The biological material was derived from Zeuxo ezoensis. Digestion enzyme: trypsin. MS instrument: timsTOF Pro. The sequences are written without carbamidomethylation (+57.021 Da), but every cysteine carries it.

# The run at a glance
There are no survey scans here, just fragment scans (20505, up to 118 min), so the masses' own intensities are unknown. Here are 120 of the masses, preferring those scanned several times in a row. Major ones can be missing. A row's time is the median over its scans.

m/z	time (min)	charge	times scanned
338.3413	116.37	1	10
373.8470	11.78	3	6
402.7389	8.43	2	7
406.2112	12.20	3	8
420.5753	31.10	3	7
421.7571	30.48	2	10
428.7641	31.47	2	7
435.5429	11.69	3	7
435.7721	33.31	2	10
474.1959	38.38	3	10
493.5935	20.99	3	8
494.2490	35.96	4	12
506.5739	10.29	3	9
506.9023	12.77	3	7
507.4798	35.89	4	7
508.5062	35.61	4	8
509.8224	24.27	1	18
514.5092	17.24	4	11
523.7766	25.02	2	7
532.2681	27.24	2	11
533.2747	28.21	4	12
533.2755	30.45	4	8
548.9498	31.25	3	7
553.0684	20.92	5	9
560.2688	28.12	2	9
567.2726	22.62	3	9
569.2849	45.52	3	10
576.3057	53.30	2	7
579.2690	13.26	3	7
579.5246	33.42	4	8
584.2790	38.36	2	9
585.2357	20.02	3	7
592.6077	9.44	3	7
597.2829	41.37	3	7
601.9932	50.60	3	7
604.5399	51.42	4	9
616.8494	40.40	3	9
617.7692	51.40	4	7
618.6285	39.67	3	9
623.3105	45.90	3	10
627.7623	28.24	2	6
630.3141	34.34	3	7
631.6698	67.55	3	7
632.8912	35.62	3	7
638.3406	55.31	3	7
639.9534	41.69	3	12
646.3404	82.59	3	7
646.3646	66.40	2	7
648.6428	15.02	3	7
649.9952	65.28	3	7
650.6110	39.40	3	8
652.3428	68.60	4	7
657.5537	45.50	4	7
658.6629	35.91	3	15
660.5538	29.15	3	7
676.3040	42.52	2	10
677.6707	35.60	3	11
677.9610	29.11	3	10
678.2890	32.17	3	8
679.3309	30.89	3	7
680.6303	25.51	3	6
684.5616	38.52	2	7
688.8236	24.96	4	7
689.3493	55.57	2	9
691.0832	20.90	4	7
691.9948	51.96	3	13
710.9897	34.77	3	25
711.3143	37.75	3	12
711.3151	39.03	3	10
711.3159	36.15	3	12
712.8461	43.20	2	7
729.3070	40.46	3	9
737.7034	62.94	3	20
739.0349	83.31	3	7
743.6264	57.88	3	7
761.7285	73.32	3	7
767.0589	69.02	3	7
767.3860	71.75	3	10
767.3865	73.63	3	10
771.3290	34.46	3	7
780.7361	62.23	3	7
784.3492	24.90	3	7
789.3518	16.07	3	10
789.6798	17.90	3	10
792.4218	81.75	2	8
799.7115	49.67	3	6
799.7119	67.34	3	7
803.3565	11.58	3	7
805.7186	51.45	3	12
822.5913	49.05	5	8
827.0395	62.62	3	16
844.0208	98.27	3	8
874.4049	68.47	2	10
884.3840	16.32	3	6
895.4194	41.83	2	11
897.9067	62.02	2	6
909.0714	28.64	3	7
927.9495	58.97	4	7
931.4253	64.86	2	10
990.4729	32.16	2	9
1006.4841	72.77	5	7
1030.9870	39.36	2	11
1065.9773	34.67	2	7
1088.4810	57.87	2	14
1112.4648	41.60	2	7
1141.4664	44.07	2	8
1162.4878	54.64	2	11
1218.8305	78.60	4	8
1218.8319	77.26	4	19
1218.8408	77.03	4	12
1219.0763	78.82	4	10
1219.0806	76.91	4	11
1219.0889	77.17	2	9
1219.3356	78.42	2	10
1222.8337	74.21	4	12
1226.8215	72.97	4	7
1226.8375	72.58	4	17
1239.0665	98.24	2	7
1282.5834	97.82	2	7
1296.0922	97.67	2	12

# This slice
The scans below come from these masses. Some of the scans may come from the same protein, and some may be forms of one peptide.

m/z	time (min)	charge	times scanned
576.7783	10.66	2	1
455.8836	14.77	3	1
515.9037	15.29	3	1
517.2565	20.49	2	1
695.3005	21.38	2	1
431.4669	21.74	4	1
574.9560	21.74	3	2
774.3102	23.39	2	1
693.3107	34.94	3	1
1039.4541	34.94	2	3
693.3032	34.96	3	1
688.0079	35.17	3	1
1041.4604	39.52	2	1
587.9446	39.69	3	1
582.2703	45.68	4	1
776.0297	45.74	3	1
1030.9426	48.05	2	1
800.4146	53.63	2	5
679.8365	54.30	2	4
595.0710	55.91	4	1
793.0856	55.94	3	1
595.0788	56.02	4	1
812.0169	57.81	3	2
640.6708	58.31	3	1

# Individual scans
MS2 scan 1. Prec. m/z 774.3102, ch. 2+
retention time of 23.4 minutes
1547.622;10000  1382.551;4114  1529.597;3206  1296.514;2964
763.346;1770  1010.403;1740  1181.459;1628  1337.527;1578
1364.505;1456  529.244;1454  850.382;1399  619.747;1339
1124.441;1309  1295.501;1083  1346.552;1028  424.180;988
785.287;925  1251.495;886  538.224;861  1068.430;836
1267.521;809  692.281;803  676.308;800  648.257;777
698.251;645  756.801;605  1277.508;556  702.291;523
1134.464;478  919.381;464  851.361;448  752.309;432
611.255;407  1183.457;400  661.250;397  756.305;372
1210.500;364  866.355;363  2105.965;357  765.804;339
Candidate sequences: {"SGGGGGRFSSCGGGGGSF": "99%"}
Peak identities:
424.180,y5
529.244,b7
538.224,y7
619.747,b15^2+
648.257,b16^2+
676.308,b8
698.251,y8
702.291,y16^2+
763.346,b9
765.804,precursor-NH3^2+
785.287,y9
850.382,b10
1010.403,b11
1124.441,b13
1181.459,b14
1267.521,a16
1277.508,b16-H2O
1295.501,b16
1346.552,y15
1364.505,b17-H2O
1382.551,b17
1547.622,precursor

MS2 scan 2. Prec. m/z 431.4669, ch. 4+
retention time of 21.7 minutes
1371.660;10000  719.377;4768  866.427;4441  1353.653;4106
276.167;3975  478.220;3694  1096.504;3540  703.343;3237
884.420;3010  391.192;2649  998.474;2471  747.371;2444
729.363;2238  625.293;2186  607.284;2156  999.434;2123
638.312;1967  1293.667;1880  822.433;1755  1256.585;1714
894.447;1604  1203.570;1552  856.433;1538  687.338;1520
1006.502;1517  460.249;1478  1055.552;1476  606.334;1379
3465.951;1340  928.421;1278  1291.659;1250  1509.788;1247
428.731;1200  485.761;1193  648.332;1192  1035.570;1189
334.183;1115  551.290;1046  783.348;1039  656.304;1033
Candidate sequences: {"TIHPAYRTGTFSDTR": "99%"}
Peak identities:
276.167,y2
334.183,b3-H2O
391.192,y3
478.220,y4
607.284,y5-H2O
625.293,y5
783.348,y7
822.433,b7-NH3
884.420,y8
1203.570,y10
1256.585,y11-H2O
1353.653,y12-H2O
1371.660,y12

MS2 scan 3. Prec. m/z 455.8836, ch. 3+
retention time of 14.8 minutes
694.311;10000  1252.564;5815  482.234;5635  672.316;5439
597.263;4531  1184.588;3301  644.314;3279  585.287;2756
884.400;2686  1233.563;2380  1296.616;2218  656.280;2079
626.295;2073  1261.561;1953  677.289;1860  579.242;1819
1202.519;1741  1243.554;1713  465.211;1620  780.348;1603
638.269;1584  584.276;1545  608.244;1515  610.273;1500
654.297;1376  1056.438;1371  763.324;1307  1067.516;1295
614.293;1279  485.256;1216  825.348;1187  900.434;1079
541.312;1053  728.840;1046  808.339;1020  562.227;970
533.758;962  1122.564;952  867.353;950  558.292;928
Candidate sequences: {"NWRQSPDYGSR": "99%"}
Peak identities:
465.211,y4-NH3
482.234,y4
579.242,y5-H2O
585.287,b4
597.263,y5
626.295,y10^2+
672.316,b5
677.289,y6-NH3
694.311,y6
763.324,y7-H2O
884.400,b7
1233.563,y10-H2O

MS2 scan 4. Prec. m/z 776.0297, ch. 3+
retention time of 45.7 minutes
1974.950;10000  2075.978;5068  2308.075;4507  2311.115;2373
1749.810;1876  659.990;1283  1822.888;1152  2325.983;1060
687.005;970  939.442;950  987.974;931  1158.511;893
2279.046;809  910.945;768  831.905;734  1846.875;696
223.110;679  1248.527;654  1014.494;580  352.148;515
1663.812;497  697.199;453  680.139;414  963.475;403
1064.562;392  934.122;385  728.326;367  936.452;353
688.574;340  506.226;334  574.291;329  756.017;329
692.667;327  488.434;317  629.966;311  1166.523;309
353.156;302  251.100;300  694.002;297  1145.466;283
Candidate sequences: {"SYTPGASPGDVFPSSHRLCYK": "90%"}
Peak identities:
223.110,a2
251.100,b2
352.148,b3
506.226,b5
574.291,y9^2+
692.667,y19^3+
831.905,y14^2+
910.945,y16^2+
939.442,y17^2+
963.475,y7
987.974,y18^2+
1749.810,y15
1974.950,y18
2075.978,y19

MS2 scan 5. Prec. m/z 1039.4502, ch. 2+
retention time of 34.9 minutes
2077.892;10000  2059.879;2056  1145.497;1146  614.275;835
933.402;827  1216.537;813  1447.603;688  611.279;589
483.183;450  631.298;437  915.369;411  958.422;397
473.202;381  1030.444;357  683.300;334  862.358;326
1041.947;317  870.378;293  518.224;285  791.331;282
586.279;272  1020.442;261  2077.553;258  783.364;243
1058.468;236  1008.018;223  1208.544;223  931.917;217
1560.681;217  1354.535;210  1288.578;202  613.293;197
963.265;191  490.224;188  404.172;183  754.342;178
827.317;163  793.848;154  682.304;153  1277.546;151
Candidate sequences: {"QSTSNICAASTSSTASFDSR": "99%"}
Peak identities:
404.172,b4
490.224,a5
518.224,b5
611.279,y5
613.293,b6-H2O
614.275,b6-NH3
631.298,b6
682.304,y6
783.364,y7
791.331,b7
862.358,b8
870.378,y8
931.917,y18^2+
933.402,b9
1020.442,b10
1030.444,precursor-H2O^2+
1058.468,y10
1145.497,y11
1208.544,b12
1216.537,y12
1277.546,b13-H2O
1447.603,y14
1560.681,y15
2077.892,precursor

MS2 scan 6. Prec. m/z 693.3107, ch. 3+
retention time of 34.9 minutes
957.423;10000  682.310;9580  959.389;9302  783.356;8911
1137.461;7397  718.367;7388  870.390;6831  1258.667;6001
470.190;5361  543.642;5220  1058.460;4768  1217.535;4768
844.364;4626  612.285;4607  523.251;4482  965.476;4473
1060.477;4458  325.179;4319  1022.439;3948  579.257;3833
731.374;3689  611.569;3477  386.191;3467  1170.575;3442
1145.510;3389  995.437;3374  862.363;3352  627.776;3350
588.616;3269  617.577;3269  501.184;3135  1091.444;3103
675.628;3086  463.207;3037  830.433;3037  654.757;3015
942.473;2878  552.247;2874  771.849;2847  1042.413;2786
Same neutral mass as scan 5, in a different charge state and at about the same time. Shared peaks include scan 5's b8, y6, y7, y8, y10 and y11.
Candidate sequences: {"QSTSNICAASTSSTASFDSR": "90%"}
Peak identities:
501.184,b5-NH3
682.310,y6
771.849,y15-H2O^2+
783.356,y7
844.364,b8-H2O
862.363,b8
870.390,y8
957.423,y9
1058.460,y10
1145.510,y11

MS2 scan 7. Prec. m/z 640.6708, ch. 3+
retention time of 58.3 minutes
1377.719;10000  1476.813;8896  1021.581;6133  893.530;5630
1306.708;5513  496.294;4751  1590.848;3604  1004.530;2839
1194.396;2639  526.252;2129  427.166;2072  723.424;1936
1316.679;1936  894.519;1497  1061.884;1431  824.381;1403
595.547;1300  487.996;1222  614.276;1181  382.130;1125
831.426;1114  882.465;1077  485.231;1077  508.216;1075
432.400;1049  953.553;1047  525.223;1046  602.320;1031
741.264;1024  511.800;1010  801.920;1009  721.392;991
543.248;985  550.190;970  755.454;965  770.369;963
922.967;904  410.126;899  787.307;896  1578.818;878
Candidate sequences: {"SGNANVAGDIQGLNIHLAR": "90%"}
Peak identities:
496.294,y4
543.248,b6
614.276,b7
723.424,y6
893.530,y8
1021.581,y9
1306.708,y12
1476.813,y14
1590.848,y15

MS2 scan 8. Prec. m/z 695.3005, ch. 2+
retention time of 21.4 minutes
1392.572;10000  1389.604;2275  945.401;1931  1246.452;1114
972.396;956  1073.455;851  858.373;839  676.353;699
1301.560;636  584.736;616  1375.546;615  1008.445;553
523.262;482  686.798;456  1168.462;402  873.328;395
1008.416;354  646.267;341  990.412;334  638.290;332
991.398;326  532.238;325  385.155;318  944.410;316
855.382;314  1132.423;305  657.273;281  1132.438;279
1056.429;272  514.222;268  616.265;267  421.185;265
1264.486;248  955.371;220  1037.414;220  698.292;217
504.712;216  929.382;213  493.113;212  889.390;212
Candidate sequences: {"TGSAQSYGDFNSR": "99%"}
Peak identities:
421.185,y7-NH3^2+
514.222,b6-H2O
523.262,y4
532.238,b6
616.265,y11^2+
638.290,y5
686.798,precursor-NH3^2+
858.373,y7
945.401,y8
1056.429,y9-NH3
1073.455,y9
1389.604,precursor

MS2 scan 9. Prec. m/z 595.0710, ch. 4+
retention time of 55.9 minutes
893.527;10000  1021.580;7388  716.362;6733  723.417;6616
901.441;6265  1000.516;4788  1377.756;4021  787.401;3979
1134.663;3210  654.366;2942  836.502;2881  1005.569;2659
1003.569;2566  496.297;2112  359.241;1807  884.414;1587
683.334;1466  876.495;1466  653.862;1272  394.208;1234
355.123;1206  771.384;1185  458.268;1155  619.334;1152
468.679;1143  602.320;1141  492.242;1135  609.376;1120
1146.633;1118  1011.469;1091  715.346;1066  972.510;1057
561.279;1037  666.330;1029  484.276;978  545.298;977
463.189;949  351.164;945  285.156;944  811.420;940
Compared with scan 7, this peptide measures about 457.26 Da heavier. Shared peaks include that scan's y4, y6, y8 and y9. Shifted by that mass: scan 7's b6 to 1000.516 (b10 here).
Candidate sequences: {"SRITSGNANVAGDIQGLNIHLAR": "99%"}
Peak identities:
285.156,int ANV
359.241,y3
394.208,b8^2+
458.268,b4
492.242,b10-NH3^2+
496.297,y4
545.298,b5
602.320,b6
609.376,y5
653.862,y12^2+
716.362,b7
723.417,y6
771.384,b16^2+
787.401,b8
836.502,y7
876.495,y8-NH3
884.414,b9-NH3
893.527,y8
901.441,b9
972.510,a10
1000.516,b10
1021.580,y9
1134.663,y10
1377.756,y13

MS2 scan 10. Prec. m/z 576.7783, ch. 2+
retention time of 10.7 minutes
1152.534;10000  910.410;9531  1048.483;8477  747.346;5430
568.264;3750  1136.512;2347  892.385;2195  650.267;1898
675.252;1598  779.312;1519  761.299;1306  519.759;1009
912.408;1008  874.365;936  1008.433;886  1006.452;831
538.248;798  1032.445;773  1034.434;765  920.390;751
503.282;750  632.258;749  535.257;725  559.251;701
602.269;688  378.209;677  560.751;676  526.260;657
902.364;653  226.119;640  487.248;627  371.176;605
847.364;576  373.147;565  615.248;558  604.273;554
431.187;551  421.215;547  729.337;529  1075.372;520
Candidate sequences: {"NKYEDEINK": "99%"}
Peak identities:
226.119,b2-NH3
378.209,a3
503.282,y4
519.759,y8^2+
535.257,b4
568.264,precursor-NH3^2+
632.258,b5-H2O
650.267,b5
729.337,y6-H2O
747.346,y6
761.299,b6-H2O
779.312,b6
910.410,y7
1006.452,b8

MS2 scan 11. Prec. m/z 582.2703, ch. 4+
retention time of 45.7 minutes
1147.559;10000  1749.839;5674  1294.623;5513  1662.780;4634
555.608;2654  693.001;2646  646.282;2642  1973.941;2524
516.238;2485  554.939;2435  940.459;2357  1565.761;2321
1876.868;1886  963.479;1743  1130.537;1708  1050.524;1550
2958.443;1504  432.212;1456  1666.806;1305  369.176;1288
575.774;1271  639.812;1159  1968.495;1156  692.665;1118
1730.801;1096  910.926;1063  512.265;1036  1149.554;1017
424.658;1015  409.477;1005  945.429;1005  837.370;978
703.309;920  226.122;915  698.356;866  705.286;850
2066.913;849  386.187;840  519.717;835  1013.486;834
Same neutral mass as scan 4, at another charge and at about the same time. The peaks in common include that scan's y7, y15, y16^2+ and y19^3+.
Candidate sequences: {"SYTPGASPGDVFPSSHRLCYK": "90%"}
Peak identities:
369.176,int PGDV
432.212,y10^3+
516.238,int PGDVF
554.939,y14^3+
646.282,b7-H2O
692.665,y19^3+
693.001,y19^3+ isotope
910.926,y16^2+
963.479,y7
1050.524,y8
1130.537,y9-NH3
1147.559,y9
1294.623,y10
1565.761,y13
1662.780,y14
1749.839,y15

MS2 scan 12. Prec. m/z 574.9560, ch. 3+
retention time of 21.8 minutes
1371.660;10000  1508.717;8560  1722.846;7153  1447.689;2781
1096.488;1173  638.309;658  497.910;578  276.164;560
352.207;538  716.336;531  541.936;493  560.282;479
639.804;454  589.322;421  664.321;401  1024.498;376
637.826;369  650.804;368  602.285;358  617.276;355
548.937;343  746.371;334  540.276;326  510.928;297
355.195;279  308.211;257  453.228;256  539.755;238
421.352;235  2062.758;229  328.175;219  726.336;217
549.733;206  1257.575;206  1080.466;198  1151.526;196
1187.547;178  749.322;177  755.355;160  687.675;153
Candidate sequences: {"TIHPAYRTGTFSDTR": "90%"}
Peak identities:
276.164,y2
602.285,y10^2+
726.336,y6
1257.575,y11-NH3
1371.660,y12
1447.689,b13
1508.717,y13
1722.846,precursor

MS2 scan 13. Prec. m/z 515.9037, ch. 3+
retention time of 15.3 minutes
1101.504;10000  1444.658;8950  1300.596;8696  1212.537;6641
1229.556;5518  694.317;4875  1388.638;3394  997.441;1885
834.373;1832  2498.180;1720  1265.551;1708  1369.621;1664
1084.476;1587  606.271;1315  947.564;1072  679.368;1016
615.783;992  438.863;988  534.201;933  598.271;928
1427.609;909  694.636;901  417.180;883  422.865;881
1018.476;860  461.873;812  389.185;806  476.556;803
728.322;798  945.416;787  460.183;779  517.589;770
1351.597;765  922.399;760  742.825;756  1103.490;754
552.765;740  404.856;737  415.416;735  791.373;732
Against scan 8, this peptide measures about 156.10 Da heavier. Moved by the same mass, divided by the ion's charge: scan 8's y4 to 679.368 (y5 here), y8 to 1101.504 (y9 here), y9 to 1229.556 (y10 here), y11^2+ to 694.317 (y12^2+ here).
Candidate sequences: {"TGSAQSYGDFNSRR": "90%"}
Peak identities:
389.185,y6-NH3^2+
606.271,y10-H2O^2+
679.368,y5
694.317,y12^2+
834.373,y7-NH3
997.441,y8-NH3
1084.476,y9-NH3
1101.504,y9
1212.537,y10-NH3
1229.556,y10
1300.596,y11
1369.621,y12-H2O
1427.609,y13-NH3
1444.658,y13

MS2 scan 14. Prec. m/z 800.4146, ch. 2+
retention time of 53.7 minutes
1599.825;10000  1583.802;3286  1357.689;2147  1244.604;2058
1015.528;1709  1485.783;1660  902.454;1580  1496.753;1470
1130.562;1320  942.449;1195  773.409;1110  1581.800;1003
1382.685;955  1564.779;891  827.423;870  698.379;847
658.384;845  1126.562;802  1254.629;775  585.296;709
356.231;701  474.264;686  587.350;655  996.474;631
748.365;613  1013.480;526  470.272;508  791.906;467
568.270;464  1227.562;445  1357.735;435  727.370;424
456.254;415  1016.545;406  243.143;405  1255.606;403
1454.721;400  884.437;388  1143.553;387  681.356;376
Candidate sequences: {"NKLNDLEDALQQAK": "99%"}
Peak identities:
243.143,b2
356.231,b3
456.254,y4-H2O
470.272,b4
474.264,y4
568.270,b5-NH3
585.296,b5
587.350,y5
658.384,y6
681.356,b6-NH3
698.379,b6
727.370,b13^2+
773.409,y7
791.906,precursor-NH3^2+
827.423,b7
884.437,y8-H2O
902.454,y8
942.449,b8
1013.480,b9
1015.528,y9
1126.562,b10
1130.562,y10
1244.604,y11
1254.629,b11
1357.689,y12
1382.685,b12
1485.783,y13
1599.825,precursor

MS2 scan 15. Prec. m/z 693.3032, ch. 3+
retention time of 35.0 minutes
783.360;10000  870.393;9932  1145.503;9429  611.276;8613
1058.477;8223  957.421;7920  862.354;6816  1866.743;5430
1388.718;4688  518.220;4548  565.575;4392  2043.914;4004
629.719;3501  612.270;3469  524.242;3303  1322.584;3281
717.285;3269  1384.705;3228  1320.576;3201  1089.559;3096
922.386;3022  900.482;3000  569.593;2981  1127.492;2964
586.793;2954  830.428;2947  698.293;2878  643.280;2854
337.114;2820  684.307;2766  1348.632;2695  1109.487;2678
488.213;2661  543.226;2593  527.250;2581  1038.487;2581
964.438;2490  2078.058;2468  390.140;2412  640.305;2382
Same neutral mass as scan 5, in a different charge state and at about the same time. Shared peaks include that scan's b5, y5, y7, y8, y10 and y11.
Candidate sequences: {"QSTSNICAASTSSTASFDSR": "90%"}
Peak identities:
390.140,int CAAS
518.220,b5
524.242,y4
611.276,y5
783.360,y7
870.393,y8
957.421,y9
1058.477,y10
1127.492,y11-H2O
1145.503,y11

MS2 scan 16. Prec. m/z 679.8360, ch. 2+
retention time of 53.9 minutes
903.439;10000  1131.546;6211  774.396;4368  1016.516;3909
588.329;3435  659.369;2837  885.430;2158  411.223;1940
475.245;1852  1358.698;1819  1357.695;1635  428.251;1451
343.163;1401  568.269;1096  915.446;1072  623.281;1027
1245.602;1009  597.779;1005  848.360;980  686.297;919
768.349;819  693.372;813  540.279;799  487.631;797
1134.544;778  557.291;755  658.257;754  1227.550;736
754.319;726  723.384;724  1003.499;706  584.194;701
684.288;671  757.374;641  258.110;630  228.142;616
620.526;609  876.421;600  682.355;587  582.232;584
Candidate sequences: {"LNDLEDALQ[Deamidated]QAK": "50%", "LNDLEDALQQ[Deamidated]AK": "50%"}
Peak identities for the leading candidate:
343.163,b3
475.245,y4
568.269,b5-NH3
588.329,y5
659.369,y6
754.319,b7-NH3
757.374,y7-NH3
774.396,y7
885.430,y8-H2O
903.439,y8
1016.516,y9
1131.546,y10
1245.602,y11

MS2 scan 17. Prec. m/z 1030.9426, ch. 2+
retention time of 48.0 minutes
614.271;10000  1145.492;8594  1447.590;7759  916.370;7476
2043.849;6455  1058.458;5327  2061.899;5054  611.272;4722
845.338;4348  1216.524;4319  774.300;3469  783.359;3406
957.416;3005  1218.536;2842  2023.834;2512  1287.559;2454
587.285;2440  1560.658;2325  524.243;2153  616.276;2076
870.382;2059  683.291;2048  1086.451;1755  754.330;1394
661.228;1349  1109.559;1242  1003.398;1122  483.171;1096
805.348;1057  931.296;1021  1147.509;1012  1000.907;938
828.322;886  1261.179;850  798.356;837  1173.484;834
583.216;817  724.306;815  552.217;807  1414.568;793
Against scan 5, this peptide measures about 17.02 Da lighter. Shared peaks include scan 5's y5, y7, y8, y10, y11, y12, y14 and y15. Moved by the same mass: scan 5's b6 to 614.271, b7 to 774.300, b8 to 845.338, b9 to 916.370.
Candidate sequences: {"[Gln->pyro-Glu]-QSTSNICAASTSSTASFDSR": "99%"}
Peak identities:
483.171,b5-H2O
524.243,y4
611.272,y5
614.271,b6
724.306,y14^2+
774.300,b7
783.359,y7
828.322,b8-NH3
845.338,b8
870.382,y8
916.370,b9
957.416,y9
1003.398,b10
1058.458,y10
1086.451,b11-H2O
1145.492,y11
1173.484,b12-H2O
1216.524,y12
1287.559,y13
1447.590,y14
1560.658,y15

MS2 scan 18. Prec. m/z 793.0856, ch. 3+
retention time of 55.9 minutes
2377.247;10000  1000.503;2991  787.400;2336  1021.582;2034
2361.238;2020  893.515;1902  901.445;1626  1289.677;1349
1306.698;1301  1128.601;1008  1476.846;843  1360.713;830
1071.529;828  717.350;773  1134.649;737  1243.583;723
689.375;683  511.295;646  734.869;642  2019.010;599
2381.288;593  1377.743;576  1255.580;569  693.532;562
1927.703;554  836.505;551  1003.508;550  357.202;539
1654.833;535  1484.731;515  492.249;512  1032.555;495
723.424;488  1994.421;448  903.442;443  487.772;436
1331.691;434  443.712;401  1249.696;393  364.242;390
The same neutral mass as scan 9, in a different charge state and at about the same time. Recurring here: scan 9's b9, b10, y6, y7, y8, y9, y10 and y13.
Candidate sequences: {"SRITSGNANVAGDIQGLNIHLAR": "99%"}
Peak identities:
492.249,b10-NH3^2+
511.295,y9^2+
689.375,y13^2+
723.424,y6
787.400,b8
836.505,y7
893.515,y8
901.445,b9
1000.503,b10
1021.582,y9
1071.529,b11
1134.649,y10
1243.583,b13
1249.696,y11
1289.677,y12-NH3
1306.698,y12
1360.713,y13-NH3
1377.743,y13
1476.846,y14
1484.731,b15
1654.833,b17
2019.010,b20
2377.247,precursor

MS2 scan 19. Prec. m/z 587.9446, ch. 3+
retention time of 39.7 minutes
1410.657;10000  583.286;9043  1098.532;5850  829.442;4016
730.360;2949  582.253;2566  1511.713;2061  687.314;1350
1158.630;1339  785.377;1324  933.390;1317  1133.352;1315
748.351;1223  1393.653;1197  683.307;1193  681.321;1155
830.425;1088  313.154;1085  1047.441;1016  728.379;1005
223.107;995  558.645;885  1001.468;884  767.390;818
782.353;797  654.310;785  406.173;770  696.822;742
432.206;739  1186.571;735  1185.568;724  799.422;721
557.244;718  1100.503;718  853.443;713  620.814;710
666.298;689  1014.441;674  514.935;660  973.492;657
Candidate sequences: {"SYTPGASPGDVFPSSHR": "99%"}
Peak identities:
223.107,a2
583.286,y5
696.822,y14-H2O^2+
730.360,y6
829.442,y7
933.390,b10
1001.468,y9
1014.441,b11-H2O
1098.532,y10
1185.568,y11
1186.571,y11 isotope
1393.653,y14-NH3
1410.657,y14
1511.713,y15

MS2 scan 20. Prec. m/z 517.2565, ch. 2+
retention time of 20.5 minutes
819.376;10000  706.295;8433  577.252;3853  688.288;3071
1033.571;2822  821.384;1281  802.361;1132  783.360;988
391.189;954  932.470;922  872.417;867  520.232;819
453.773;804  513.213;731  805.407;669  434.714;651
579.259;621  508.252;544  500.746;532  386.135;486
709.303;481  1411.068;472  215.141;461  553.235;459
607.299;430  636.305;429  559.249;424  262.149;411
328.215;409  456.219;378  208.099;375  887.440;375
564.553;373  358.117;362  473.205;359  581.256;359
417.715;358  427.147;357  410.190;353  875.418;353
Candidate sequences: {"TLLEGEESR": "99%"}
Peak identities:
215.141,b2
262.149,y2
328.215,b3
391.189,y3
410.190,y7^2+
508.252,precursor-H2O^2+
520.232,y4
559.249,y5-H2O
577.252,y5
688.288,y6-H2O
706.295,y6
802.361,y7-NH3
819.376,y7
932.470,y8

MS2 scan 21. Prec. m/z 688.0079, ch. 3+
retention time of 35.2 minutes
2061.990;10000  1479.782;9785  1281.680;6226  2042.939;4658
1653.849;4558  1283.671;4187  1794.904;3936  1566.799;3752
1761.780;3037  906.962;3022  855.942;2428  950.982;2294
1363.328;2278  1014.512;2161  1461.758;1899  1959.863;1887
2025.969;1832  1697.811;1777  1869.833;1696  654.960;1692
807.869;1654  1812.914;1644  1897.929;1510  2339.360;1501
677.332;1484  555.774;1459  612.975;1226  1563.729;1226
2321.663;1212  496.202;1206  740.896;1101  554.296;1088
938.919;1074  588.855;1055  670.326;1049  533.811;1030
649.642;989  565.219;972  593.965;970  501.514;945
Candidate sequences: {"YSTGSSPTPGIPHSTGISTSK": "90%"}
Peak identities:
496.202,b5
565.219,b6-H2O
855.942,y18^2+
1014.512,y10
1281.680,y13
1461.758,y15-H2O
1479.782,y15
1566.799,y16
1653.849,y17
1794.904,y19-NH3
1897.929,b20-H2O

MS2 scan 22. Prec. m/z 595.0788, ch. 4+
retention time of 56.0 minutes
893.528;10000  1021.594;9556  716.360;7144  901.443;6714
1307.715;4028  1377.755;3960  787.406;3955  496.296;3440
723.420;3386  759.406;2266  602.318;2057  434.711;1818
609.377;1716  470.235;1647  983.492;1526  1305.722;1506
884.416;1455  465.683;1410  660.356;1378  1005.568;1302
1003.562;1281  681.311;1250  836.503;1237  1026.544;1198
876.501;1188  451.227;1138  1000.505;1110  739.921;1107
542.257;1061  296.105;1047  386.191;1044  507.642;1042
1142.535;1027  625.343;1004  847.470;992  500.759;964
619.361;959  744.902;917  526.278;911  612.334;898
Same precursor as scan 9 and at about the same time. The peaks in common include that scan's b10, y4, y5, y6, y7, y8, y9 and y13.
Candidate sequences: {"SRITSGNANVAGDIQGLNIHLAR": "90%"}
Peak identities:
451.227,b9^2+
496.296,y4
500.759,b10^2+
602.318,b6
609.377,y5
625.343,y11^2+
716.360,b7
723.420,y6
759.406,a8
787.406,b8
836.503,y7
876.501,y8-NH3
884.416,b9-NH3
893.528,y8
901.443,b9
983.492,b10-NH3
1000.505,b10
1021.594,y9
1377.755,y13

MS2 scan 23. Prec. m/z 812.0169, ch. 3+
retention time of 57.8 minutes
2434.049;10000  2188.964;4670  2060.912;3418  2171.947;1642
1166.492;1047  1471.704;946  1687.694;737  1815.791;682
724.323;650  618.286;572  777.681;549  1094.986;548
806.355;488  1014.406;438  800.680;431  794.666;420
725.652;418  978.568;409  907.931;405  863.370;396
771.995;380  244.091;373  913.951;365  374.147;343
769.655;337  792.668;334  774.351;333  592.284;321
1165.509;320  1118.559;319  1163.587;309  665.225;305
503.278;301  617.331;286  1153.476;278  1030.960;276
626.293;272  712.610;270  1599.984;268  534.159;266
Candidate sequences: {"NMQDMVEDYRNKYEDEINK": "90%"}
Peak identities:
374.147,b3
503.278,y4
907.931,y14^2+
1030.960,y16^2+
1094.986,y17^2+
1471.704,y11
1687.694,b13
2060.912,y16
2171.947,y17-NH3
2188.964,y17
2434.049,precursor

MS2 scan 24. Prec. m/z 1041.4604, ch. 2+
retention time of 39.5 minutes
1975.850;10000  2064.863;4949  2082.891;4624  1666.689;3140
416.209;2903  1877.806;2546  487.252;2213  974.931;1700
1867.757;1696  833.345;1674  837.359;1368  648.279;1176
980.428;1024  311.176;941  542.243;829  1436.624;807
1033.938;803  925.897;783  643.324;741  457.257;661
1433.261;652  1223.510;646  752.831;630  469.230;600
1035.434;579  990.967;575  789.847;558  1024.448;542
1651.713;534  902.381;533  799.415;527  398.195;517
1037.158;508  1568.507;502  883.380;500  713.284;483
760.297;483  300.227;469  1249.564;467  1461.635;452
Candidate sequences: {"TLLEGEESRM[Oxidation]SGECAPNVS": "90%"}
Peak identities:
300.227,a3
398.195,y4-H2O
416.209,y4
457.257,b4
469.230,y5-H2O
487.252,y5
643.324,b6
833.345,y8
902.381,y9-H2O
925.897,y17-NH3^2+
980.428,b18-NH3^2+
1223.510,y11
1249.564,b11
1666.689,b15
1867.757,y17
1877.806,b17

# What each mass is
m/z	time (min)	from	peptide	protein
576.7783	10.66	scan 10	NKYEDEINK	KRT1 of Homo sapiens (or a close relative), a contaminant
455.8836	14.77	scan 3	NWRQSPDYGSR	Fibroin 2C (A0A8K1W3I9)
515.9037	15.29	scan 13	TGSAQSYGDFNSRR	Fibroin 2C (A0A8K1W3I9)
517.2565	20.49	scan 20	TLLEGEESR	KRT1 of Homo sapiens (or a close relative), a contaminant
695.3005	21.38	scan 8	TGSAQSYGDFNSR	Fibroin 2C (A0A8K1W3I9)
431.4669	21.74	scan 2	TIHPAYRTGTFSDTR	Fibroin 2C (A0A8K1W3I9)
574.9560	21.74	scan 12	TIHPAYRTGTFSDTR	Fibroin 2C (A0A8K1W3I9)
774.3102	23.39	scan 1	SGGGGGRFSSCGGGGGSF	KRT1 of Homo sapiens (or a close relative), a contaminant
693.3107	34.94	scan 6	QSTSNICAASTSSTASFDSR	Fibroin 2C (A0A8K1W3I9)
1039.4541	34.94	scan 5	QSTSNICAASTSSTASFDSR	Fibroin 2C (A0A8K1W3I9)
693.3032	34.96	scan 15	QSTSNICAASTSSTASFDSR	Fibroin 2C (A0A8K1W3I9)
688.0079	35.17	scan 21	YSTGSSPTPGIPHSTGISTSK	Fibroin 2C (A0A8K1W3I9)
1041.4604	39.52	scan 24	TLLEGEESRM[Oxidation]SGECAPNVS	KRT1 of Homo sapiens (or a close relative), a contaminant
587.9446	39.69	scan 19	SYTPGASPGDVFPSSHR	Fibroin 2C (A0A8K1W3I9)
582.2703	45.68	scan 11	SYTPGASPGDVFPSSHRLCYK	Fibroin 2C (A0A8K1W3I9)
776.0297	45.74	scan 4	SYTPGASPGDVFPSSHRLCYK	Fibroin 2C (A0A8K1W3I9)
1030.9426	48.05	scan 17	[Gln->pyro-Glu]-QSTSNICAASTSSTASFDSR	Fibroin 2C (A0A8K1W3I9)
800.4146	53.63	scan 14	NKLNDLEDALQQAK	KRT1 of Homo sapiens (or a close relative), a contaminant
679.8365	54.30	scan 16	LNDLEDALQ[Deamidated]QAK (site uncertain)	KRT1 of Homo sapiens (or a close relative), a contaminant
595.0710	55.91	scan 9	SRITSGNANVAGDIQGLNIHLAR	Fibroin 2C (A0A8K1W3I9)
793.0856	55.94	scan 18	SRITSGNANVAGDIQGLNIHLAR	Fibroin 2C (A0A8K1W3I9)
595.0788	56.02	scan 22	SRITSGNANVAGDIQGLNIHLAR	Fibroin 2C (A0A8K1W3I9)
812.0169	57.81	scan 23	NMQDMVEDYRNKYEDEINK	KRT1 of Homo sapiens (or a close relative), a contaminant
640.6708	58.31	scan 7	SGNANVAGDIQGLNIHLAR	Fibroin 2C (A0A8K1W3I9)

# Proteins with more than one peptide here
- Scans 1, 10, 14, 16, 20, 23 and 24: 7 peptides of Keratin, type II cytoskeletal 1 (KRT1, P04264, Homo sapiens), a common contaminant. These scans cover residues 39-56, 258-276, 442-455 and 484-502 of its 644 residues.
- Scans 2, 3, 4, 5, 6, 7, 8, 9, 11, 12, 13, 15, 17, 18, 19, 21 and 22: 10 peptides of Fibroin 2C (A0A8K1W3I9, Zeuxo ezoensis). These scans cover residues 433-452, 1077-1090, 1097-1119, 1124-1149, 1165-1185 and 1227-1247 of its 1270 residues.